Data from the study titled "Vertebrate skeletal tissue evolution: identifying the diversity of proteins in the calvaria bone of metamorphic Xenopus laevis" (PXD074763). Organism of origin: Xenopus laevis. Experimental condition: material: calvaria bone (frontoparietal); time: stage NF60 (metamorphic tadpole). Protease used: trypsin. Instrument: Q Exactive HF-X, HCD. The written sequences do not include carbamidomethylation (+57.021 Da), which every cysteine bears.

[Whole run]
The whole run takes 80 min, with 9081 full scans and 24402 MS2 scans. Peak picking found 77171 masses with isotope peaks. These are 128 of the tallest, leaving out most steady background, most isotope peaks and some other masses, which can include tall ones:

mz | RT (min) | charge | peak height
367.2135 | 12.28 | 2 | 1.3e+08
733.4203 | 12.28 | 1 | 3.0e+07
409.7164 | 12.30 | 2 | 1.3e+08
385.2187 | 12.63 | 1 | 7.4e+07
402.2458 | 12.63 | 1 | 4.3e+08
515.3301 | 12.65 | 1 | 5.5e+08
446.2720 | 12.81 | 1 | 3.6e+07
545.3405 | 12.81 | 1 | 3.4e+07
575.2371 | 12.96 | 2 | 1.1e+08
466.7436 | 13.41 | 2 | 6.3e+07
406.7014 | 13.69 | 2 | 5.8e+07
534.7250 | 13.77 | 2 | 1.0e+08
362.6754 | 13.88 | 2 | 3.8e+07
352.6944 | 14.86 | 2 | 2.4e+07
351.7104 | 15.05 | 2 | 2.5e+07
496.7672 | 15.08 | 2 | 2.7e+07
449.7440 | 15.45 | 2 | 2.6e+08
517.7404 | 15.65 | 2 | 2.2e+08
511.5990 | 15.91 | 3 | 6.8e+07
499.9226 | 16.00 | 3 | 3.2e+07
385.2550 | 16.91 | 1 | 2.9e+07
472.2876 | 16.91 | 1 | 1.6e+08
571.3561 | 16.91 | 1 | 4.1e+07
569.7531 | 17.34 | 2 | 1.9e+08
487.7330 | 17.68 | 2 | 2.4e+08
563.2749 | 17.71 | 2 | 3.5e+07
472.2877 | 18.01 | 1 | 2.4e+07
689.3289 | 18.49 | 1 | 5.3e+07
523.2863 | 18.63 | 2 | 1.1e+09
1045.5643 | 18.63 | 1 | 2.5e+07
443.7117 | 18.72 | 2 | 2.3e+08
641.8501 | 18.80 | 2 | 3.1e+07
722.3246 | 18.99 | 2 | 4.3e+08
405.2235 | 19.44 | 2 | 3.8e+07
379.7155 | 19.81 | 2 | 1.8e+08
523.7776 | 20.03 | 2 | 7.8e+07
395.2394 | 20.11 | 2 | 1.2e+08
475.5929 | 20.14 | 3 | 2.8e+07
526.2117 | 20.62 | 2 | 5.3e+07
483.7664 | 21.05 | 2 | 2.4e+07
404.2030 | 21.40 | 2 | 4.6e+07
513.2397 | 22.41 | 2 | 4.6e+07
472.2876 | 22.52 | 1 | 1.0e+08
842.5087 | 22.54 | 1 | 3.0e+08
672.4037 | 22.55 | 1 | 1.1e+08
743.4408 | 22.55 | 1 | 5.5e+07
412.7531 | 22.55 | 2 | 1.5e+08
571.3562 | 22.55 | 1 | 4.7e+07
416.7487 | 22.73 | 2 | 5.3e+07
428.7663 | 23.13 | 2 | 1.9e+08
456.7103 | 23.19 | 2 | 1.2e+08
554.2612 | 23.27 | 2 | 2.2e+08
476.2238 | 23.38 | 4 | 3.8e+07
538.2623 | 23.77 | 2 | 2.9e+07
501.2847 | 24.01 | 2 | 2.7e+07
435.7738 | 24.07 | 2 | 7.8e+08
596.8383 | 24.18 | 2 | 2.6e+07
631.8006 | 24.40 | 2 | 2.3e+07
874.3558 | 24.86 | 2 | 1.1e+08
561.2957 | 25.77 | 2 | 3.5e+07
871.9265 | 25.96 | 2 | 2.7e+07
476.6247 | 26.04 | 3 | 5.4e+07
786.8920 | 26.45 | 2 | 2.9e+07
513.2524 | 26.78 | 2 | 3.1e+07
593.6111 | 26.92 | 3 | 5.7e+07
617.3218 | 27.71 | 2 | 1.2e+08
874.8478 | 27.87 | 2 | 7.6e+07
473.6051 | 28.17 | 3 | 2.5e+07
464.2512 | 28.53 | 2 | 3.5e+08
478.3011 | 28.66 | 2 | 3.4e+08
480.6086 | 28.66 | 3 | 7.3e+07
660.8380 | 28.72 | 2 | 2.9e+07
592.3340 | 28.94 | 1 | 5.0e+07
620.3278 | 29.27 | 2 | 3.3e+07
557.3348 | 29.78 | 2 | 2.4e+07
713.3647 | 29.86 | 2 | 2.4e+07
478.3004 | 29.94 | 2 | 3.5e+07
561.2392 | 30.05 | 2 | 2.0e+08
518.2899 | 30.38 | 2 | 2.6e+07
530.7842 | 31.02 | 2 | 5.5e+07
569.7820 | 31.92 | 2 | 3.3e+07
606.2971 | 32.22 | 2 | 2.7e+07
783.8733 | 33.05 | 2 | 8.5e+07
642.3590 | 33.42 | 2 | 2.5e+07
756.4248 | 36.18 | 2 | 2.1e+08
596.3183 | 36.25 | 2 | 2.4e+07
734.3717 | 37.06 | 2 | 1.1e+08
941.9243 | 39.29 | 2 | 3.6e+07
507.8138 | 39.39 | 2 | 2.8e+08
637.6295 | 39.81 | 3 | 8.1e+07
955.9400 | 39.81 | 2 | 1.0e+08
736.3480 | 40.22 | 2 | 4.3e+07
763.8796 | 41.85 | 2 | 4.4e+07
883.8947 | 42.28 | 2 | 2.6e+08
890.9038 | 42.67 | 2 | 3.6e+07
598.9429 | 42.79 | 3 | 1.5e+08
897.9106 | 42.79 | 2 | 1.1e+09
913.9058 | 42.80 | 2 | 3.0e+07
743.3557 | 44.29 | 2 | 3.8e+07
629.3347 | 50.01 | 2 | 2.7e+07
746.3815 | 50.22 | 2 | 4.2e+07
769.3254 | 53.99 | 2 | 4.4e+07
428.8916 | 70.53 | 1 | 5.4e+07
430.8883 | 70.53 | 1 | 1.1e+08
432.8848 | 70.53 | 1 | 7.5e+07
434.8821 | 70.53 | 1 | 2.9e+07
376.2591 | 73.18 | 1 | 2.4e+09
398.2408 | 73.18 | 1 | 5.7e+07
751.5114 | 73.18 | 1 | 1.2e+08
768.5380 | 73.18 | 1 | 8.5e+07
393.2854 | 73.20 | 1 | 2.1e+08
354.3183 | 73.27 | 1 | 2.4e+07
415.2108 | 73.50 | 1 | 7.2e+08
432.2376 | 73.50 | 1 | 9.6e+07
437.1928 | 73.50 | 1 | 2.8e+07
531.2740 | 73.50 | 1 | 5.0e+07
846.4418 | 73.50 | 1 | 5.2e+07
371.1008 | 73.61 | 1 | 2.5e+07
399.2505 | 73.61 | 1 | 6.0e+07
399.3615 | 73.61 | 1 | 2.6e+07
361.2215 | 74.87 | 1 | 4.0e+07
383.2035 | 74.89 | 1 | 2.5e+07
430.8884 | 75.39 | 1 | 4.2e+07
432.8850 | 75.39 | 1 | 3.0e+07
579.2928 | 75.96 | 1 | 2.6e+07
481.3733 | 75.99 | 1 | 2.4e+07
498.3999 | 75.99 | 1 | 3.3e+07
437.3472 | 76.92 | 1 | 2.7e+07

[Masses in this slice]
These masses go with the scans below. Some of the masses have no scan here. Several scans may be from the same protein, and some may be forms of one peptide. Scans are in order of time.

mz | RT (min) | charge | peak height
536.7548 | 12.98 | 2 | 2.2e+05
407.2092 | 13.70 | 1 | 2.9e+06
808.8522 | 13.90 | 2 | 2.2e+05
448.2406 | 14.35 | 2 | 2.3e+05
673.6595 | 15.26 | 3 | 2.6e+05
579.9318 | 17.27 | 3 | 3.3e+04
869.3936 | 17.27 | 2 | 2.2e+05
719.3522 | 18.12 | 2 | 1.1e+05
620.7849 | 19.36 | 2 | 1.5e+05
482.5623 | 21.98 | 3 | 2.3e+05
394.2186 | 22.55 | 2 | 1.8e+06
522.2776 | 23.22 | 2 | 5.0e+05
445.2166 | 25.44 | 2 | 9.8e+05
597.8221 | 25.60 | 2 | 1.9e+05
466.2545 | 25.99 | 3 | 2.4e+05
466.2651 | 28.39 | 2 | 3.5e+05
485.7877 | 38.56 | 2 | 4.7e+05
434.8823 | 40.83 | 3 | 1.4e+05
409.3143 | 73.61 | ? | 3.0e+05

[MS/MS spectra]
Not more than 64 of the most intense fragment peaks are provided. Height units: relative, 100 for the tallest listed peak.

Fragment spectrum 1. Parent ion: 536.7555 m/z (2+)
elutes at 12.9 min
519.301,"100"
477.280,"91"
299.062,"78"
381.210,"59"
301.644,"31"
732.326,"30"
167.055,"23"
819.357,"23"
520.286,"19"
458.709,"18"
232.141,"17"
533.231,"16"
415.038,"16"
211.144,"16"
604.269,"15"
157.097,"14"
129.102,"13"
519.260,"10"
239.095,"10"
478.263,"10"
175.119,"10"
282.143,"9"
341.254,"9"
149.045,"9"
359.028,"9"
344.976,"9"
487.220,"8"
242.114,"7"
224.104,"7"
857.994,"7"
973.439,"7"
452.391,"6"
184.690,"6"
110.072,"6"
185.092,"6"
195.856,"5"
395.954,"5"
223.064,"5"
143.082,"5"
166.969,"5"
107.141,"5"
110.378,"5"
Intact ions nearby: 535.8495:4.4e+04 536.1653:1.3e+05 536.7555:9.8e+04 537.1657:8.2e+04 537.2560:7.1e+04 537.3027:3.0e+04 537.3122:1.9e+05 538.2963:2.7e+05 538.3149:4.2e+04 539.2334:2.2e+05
Assignments: 175.119 y1, 232.141 y2, 533.231 y5, 604.269 y6, 732.326 y8, 819.357 y9, 458.709 y10++, 973.439 y11, 487.220 y11++, 157.097 b2, 129.102 a2, 224.104 int(GPS-H2O), 242.114 int(GPS)
Putative peptide: VGPSGAAGEDGR
Probability: 99%

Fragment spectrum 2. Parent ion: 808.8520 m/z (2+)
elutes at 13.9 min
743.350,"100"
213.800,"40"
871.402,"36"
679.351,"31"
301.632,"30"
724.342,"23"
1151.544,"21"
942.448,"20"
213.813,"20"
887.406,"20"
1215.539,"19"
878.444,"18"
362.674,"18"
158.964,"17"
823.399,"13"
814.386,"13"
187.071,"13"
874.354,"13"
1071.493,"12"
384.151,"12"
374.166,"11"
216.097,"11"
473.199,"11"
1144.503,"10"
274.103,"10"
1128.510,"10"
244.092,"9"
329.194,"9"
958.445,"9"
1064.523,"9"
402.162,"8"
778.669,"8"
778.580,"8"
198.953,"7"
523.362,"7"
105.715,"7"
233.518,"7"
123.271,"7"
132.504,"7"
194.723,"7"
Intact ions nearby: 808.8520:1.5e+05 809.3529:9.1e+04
Assignments: 329.194 y3, 743.350 y7, 814.386 y8, 871.402 y9, 942.448 y10, 1071.493 y11, 1128.510 y12, 1215.539 y13, 187.071 b2, 274.103 b3, 402.162 b5, 874.354 b11, 679.351 y7-CH4SO, 878.444 y10-CH4SO, 1151.544 y13-CH4SO, 384.151 b5-H2O, 374.166 a5, 216.097 int(SGA)
Putative peptide: GESGASGEAGAP[Oxidation]GPM[Oxidation]GPR
Probability: 50%
Not ruled out: GESGASGEAGAP[Oxidation]GP[Oxidation]MGPR 15%

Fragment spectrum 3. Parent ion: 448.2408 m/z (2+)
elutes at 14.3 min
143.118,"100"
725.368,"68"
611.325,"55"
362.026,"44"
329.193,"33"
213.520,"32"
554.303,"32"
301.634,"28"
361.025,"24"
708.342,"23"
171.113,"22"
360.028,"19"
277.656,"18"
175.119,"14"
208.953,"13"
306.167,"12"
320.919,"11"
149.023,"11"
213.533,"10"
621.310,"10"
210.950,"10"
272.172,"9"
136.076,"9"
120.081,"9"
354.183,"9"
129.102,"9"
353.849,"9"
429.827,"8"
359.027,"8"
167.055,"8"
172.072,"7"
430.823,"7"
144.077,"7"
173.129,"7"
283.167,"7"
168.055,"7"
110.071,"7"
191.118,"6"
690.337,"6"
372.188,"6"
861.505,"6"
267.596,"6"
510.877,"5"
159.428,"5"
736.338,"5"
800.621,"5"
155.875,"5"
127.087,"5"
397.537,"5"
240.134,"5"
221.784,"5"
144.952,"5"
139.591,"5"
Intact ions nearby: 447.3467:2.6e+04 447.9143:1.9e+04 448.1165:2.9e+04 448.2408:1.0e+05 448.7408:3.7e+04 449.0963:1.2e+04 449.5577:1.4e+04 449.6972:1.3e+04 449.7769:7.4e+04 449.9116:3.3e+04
Assignments: 175.119 y1, 272.172 y2, 329.193 y3, 554.303 y5, 277.656 y5++, 611.325 y6, 306.167 y6++, 725.368 y7, 171.113 b2, 708.342 y7-NH3, 143.118 a2, 144.077 int(NG-CO), 172.072 int(NG)
Putative peptide: GLNGPQGPR
Probability: 99%

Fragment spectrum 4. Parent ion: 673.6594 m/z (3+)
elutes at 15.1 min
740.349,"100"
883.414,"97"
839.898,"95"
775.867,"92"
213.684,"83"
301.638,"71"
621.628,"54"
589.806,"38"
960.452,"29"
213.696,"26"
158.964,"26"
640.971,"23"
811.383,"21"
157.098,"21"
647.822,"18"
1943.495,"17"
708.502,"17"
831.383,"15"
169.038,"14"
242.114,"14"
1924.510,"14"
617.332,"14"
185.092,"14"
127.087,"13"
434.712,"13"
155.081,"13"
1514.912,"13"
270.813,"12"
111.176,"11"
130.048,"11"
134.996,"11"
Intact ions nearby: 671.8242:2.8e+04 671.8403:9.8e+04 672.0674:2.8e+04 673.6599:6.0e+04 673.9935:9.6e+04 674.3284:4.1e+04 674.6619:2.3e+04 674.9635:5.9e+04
Assignments: 589.806 y12++, 740.349 y15++, 775.867 y16++, 811.383 y17++, 839.898 y18++, 883.414 y19++, 621.628 y20+++, 960.452 y21++, 157.098 b2, 831.383 y18-NH3++, 127.087 int(GP-CO), 155.081 int(GP), 185.092 int(PS), 242.114 int(GPS)
Putative peptide: VGPSGAAGEDGRP[Oxidation]GPP[Oxidation]GPQGAR
Probability: 30%

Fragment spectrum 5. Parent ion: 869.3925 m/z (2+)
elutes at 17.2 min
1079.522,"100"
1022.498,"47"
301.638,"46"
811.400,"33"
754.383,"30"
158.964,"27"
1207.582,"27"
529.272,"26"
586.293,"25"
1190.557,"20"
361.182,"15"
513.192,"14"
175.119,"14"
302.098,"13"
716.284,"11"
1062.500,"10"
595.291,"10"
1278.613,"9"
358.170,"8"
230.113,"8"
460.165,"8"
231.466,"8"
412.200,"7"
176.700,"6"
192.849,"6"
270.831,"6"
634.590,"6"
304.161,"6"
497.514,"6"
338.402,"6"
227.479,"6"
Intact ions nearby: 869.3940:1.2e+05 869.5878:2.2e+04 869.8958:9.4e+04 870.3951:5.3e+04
Assignments: 175.119 y1, 304.161 y2, 361.182 y3, 529.272 y5, 586.293 y6, 754.383 y8, 811.400 y9, 1022.498 y11, 1079.522 y12, 1207.582 y13, 1278.613 y14, 302.098 b3, 460.165 b5, 716.284 b8, 1062.500 y12-NH3, 1190.557 y13-NH3, 595.291 y13-H2O++, 513.192 b6-H2O, 230.113 int(TGA), 358.170 int(TGAQ)
Putative peptide: DGETGAQGPNGPAGPAGER
Probability: 99%

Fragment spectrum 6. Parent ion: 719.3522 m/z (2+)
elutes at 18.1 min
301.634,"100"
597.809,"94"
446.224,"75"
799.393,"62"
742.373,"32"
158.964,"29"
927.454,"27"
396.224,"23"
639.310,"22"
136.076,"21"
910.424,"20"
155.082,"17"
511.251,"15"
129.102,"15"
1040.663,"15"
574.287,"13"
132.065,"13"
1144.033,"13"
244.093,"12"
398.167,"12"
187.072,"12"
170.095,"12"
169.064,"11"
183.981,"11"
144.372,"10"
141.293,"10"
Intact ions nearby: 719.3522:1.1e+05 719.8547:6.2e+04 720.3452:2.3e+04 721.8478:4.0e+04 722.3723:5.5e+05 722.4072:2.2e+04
Assignments: 446.224 y4, 574.287 y6, 742.373 y8, 799.393 y9, 927.454 y10, 597.809 y13++, 244.093 b3, 398.167 b5, 511.251 b6, 639.310 b7, 129.102 y1-H2O, 910.424 y10-NH3, 155.082 int(PG), 187.072 int(GE), 396.224 int(PGLQ)
Putative peptide: AGDPGLQGPAGAP[Oxidation]GEK
Probability: 40%

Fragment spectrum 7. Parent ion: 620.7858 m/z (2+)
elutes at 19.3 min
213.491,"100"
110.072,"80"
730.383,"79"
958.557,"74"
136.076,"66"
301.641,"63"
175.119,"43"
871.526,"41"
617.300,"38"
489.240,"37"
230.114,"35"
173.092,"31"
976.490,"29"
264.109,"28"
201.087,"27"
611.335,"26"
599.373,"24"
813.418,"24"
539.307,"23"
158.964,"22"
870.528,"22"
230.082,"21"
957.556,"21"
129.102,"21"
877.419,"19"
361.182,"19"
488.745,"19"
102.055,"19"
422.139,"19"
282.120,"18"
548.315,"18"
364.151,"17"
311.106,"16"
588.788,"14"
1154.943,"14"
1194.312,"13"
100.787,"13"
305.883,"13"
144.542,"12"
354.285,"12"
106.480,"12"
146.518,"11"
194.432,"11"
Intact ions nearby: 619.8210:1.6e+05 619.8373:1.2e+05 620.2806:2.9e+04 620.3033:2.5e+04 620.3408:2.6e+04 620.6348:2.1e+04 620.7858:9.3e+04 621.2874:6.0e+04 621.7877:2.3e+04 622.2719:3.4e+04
Assignments: 175.119 y1, 361.182 y3, 489.240 y4, 617.300 y5, 730.383 y6, 877.419 y7, 201.087 b2, 364.151 b3, 813.418 y7-CH4SO, 976.490 y8-CH4SO, 173.092 a2, 588.788 parent-CH4SO++, 102.055 E immonium, 136.076 Y immonium
Putative peptide: AEYM[Oxidation]LQQADR
Probability: 99%

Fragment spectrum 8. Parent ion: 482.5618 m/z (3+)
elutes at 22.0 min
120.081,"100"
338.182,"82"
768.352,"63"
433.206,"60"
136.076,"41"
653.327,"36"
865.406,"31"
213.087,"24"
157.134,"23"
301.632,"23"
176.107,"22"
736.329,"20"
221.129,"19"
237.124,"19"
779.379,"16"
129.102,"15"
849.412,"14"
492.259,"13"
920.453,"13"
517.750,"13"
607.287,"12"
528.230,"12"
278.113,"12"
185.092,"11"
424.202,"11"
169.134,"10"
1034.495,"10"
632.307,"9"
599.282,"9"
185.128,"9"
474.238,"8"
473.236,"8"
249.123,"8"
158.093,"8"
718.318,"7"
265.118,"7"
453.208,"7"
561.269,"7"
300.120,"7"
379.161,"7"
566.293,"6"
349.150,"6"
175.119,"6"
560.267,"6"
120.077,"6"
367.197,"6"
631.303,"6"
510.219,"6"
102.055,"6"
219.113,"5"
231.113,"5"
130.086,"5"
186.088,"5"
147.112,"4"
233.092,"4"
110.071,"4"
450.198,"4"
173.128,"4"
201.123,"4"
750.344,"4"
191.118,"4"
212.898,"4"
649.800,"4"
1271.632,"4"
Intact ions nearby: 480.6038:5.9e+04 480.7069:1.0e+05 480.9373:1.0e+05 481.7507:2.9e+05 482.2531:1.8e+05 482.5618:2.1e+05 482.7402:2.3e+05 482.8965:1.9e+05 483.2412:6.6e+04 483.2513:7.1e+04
Assignments: 147.112 y1, 492.259 y4, 607.287 y5, 736.329 y6, 849.412 y7, 920.453 y8, 1034.495 y9, 517.750 y9++, 599.282 y10++, 649.800 y11++, 249.123 b2, 129.102 y1-H2O, 130.086 y1-NH3, 718.318 y6-H2O, 231.113 b2-H2O, 221.129 a2, 349.150 int(YNA), 379.161 int(TYN), 450.198 int(TYNA), 102.055 E immonium, 120.081 F immonium, 136.076 Y immonium
Putative peptide: FTYNALEDGCKK
Probability: 99%

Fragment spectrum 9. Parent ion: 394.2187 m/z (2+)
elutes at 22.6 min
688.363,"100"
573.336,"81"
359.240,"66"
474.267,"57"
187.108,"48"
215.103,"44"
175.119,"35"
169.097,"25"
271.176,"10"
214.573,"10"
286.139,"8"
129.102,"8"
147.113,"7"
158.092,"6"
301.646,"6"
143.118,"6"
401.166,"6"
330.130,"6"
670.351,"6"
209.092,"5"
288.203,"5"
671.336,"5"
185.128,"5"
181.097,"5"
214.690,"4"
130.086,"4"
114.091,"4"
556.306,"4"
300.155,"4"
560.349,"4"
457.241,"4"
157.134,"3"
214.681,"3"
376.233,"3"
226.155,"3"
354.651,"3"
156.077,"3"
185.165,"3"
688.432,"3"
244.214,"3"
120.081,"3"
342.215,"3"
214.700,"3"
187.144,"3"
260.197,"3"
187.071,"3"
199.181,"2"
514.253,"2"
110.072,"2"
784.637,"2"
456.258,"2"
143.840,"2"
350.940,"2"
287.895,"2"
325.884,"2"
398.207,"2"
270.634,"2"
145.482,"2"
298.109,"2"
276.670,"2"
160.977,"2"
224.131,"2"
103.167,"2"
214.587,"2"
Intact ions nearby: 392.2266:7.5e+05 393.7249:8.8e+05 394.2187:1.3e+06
Assignments: 175.119 y1, 288.203 y2, 359.240 y3, 474.267 y4, 573.336 y5, 688.363 y6, 215.103 b2, 158.092 y1-NH3, 271.176 y2-NH3, 342.215 y3-NH3, 456.258 y4-H2O, 457.241 y4-NH3, 556.306 y5-NH3, 670.351 y6-H2O, 671.336 y6-NH3, 187.108 a2, 157.134 int(AL-CO), 185.128 int(AL), 187.071 int(DA), 286.139 int(VDA), 300.155 int(DAL), 330.130 int(DVD), 401.166 int(DVDA)
Putative peptide: VDVDALR
Probability: 99%

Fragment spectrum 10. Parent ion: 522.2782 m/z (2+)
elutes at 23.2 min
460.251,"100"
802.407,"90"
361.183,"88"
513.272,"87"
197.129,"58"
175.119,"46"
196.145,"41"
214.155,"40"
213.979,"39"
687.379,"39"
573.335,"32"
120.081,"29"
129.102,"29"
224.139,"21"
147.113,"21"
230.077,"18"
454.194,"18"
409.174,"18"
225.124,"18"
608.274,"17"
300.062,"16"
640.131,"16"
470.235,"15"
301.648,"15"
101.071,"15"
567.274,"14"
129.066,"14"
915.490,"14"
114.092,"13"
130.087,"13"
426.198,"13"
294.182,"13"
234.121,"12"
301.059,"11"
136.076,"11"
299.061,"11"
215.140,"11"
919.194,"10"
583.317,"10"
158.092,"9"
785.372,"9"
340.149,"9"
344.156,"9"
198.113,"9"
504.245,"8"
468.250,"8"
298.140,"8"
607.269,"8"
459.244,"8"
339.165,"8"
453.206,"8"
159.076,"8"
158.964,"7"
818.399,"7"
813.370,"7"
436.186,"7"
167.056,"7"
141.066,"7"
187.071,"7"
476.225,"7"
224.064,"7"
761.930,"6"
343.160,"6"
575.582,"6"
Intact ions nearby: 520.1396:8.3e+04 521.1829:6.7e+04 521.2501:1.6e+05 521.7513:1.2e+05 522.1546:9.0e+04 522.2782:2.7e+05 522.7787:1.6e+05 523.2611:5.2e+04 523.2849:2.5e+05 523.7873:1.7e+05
Assignments: 175.119 y1, 361.183 y3, 460.251 y4, 573.335 y5, 687.379 y6, 802.407 y7, 915.490 y8, 158.092 y1-NH3, 344.156 y3-NH3, 785.372 y7-NH3, 224.139 b2-H2O, 225.124 b2-NH3, 339.165 b3-H2O, 340.149 b3-NH3, 453.206 b4-H2O, 454.194 b4-NH3, 567.274 b5-NH3, 101.071 a1, 214.155 a2, 513.272 parent-H2O++, 159.076 int(GE-CO), 187.071 int(GE), 230.077 int(DN), 343.160 int(LDN)
Putative peptide: QLDNIVGER
Probability: 99%

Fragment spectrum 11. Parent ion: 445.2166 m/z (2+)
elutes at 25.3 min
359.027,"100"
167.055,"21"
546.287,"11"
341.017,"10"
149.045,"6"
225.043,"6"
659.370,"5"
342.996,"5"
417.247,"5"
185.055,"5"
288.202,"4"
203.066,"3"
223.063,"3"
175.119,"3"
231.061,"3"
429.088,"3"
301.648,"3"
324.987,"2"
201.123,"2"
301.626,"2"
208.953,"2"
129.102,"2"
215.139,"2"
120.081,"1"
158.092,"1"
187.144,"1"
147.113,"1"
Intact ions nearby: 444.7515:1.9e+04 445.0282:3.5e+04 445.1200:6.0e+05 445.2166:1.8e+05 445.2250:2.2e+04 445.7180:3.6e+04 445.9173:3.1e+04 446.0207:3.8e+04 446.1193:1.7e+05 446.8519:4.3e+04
Assignments: 175.119 y1, 288.202 y2, 417.247 y3, 546.287 y4, 659.370 y5, 231.061 b2, 158.092 y1-NH3, 203.066 a2
Putative peptide: DDLEELR
Probability: 90%

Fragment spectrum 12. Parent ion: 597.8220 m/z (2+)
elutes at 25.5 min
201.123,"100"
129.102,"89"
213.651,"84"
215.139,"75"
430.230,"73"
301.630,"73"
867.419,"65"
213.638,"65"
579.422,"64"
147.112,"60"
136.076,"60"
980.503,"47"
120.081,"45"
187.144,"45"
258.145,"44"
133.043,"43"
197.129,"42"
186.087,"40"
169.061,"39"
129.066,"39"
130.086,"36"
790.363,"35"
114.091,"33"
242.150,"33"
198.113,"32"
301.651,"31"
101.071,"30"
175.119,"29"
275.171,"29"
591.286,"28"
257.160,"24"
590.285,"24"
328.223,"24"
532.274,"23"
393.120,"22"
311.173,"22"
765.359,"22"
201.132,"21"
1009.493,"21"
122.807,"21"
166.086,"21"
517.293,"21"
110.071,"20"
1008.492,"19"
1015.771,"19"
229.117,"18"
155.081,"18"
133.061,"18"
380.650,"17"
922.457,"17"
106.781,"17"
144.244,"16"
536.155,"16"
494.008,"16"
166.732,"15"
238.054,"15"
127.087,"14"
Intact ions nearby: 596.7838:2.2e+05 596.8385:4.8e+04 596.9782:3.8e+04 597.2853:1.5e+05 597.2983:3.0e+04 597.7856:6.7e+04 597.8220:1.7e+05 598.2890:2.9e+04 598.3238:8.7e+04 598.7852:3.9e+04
Assignments: nothing assigned
Putative peptide: none found

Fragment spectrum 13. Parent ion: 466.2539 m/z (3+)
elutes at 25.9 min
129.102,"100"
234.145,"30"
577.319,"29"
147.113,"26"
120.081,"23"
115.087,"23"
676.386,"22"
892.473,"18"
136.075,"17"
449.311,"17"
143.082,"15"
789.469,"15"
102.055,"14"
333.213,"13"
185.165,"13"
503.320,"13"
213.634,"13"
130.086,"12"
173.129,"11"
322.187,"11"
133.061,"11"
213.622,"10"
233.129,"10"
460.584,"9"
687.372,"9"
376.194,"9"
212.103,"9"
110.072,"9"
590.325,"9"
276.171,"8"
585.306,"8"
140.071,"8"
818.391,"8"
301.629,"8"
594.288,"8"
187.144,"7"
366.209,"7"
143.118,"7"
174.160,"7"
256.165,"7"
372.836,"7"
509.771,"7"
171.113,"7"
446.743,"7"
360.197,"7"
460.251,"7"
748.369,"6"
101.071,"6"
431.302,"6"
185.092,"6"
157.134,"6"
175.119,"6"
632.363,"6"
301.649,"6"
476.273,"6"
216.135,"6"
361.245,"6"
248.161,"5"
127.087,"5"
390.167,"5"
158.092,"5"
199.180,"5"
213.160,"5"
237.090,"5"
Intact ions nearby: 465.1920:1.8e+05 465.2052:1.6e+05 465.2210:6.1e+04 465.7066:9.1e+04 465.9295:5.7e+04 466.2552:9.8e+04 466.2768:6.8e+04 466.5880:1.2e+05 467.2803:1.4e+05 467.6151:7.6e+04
Assignments: nothing assigned
Putative peptide: none found

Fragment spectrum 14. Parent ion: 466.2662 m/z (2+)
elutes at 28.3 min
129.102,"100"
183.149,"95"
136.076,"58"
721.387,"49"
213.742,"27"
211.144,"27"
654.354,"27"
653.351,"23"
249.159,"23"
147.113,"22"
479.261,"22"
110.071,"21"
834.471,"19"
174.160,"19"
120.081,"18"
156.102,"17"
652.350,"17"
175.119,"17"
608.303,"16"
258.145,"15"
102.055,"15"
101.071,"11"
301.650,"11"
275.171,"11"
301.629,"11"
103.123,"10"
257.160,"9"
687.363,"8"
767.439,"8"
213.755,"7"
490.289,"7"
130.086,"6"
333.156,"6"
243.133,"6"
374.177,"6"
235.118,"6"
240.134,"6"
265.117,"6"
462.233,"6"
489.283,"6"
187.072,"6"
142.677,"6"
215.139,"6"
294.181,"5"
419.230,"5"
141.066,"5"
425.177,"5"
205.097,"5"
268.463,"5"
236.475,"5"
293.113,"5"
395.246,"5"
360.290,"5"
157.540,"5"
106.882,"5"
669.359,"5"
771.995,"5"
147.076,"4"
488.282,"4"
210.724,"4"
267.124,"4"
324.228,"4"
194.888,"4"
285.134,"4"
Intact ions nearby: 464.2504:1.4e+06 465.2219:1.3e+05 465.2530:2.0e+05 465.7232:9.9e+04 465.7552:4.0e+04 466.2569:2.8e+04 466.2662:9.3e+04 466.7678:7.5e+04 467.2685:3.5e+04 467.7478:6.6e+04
Assignments: 147.113 y1, 275.171 y2, 479.261 y4, 240.134 y4++, 608.303 y5, 721.387 y6, 834.471 y7, 211.144 b2, 324.228 b3, 129.102 y1-H2O, 130.086 y1-NH3, 257.160 y2-H2O, 258.145 y2-NH3, 462.233 y4-NH3, 183.149 a2, 333.156 int(GFQ), 101.071 Q immonium, 102.055 E immonium, 120.081 F immonium
Putative peptide: PILEGFQK
Probability: 99%

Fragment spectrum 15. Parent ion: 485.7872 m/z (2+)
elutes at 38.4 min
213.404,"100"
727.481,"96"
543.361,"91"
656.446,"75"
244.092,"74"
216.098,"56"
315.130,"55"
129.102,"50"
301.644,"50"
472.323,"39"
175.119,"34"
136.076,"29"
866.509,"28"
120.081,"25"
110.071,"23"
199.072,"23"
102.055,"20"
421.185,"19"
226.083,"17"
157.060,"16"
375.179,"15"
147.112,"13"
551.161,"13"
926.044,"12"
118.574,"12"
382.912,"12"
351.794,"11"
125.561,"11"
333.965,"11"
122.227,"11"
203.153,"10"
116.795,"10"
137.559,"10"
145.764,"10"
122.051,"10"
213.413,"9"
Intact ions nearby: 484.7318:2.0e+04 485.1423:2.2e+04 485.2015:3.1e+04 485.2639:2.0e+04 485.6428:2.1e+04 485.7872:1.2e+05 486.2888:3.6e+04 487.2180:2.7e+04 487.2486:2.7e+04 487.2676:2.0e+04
Assignments: 175.119 y1, 472.323 y4, 543.361 y5, 656.446 y6, 727.481 y7, 244.092 b2, 315.130 b3, 226.083 b2-H2O, 216.098 a2, 102.055 E immonium
Putative peptide: NEALAALLR
Probability: 90%

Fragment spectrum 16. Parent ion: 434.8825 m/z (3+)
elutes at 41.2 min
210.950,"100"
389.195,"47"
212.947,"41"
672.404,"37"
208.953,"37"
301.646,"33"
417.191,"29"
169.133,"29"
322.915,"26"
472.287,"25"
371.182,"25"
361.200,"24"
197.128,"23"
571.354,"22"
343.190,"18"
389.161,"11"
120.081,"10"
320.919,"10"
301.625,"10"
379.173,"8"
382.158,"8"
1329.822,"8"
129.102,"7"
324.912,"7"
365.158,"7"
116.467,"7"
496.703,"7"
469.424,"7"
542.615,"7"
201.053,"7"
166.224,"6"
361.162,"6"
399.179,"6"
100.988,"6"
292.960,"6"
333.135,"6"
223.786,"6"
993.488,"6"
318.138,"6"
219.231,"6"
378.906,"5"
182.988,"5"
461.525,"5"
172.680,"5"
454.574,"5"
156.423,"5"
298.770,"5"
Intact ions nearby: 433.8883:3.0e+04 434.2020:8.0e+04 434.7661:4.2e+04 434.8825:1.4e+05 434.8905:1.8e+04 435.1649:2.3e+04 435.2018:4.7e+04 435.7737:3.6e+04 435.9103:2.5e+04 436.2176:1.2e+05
Assignments: nothing assigned
Putative peptide: unidentified

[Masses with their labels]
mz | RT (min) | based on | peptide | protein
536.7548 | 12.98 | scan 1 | VGPSGAAGEDGR | col2a1b
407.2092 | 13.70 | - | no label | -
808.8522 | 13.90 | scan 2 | GESGASGEAGAP[Oxidation]GPM[Oxidation]GPR (uncertain) | col2a1b, if the peptide is right
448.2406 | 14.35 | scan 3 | GLNGPQGPR | col2a1b
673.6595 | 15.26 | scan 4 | VGPSGAAGEDGRP[Oxidation]GPP[Oxidation]GPQGAR (only a guess) | col2a1b, if the peptide is right
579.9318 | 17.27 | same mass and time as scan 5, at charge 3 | DGETGAQGPNGPAGPAGER | col2a1b
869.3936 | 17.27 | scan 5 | DGETGAQGPNGPAGPAGER | col2a1b
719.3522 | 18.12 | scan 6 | AGDPGLQGPAGAP[Oxidation]GEK (only a guess) | col2a1b, if the peptide is right
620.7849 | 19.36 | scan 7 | AEYM[Oxidation]LQQADR | pls3.S
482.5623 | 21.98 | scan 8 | FTYNALEDGCKK | col2a1b
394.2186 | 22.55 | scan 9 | VDVDALR | apoa1.S
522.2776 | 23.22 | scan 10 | QLDNIVGER | KRT6B of Homo sapiens (or a close relative), a contaminant
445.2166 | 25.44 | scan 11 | DDLEELR | pls3.S
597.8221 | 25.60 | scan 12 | no label | -
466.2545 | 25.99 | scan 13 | no label | -
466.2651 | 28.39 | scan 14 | PILEGFQK | apoa1.S
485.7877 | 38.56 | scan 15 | NEALAALLR | pls3.S
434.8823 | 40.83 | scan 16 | no label | -
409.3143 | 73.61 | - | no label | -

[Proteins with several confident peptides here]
- Scans 1, 3, 5 and 8: 4 peptides of Collagen alpha-1(II) chain (col2a1b, Q7ZTM4). These scans cover residues 580-591, 640-658, 1112-1120 and 1433-1444 of its 1491 residues. Scans 2, 4 and 6 may belong here too.
- Scans 7, 11 and 15: 3 peptides of Plastin-3 (pls3.S, A0A8J1LN95). These scans cover residues 12-18, 248-256 and 346-355 of its 640 residues.
- Scans 9 and 14: 2 peptides of Apolipoprotein A-I precursor (apoa1.S, Q7SZA1). These scans cover residues 115-122 and 170-176 of its 260 residues.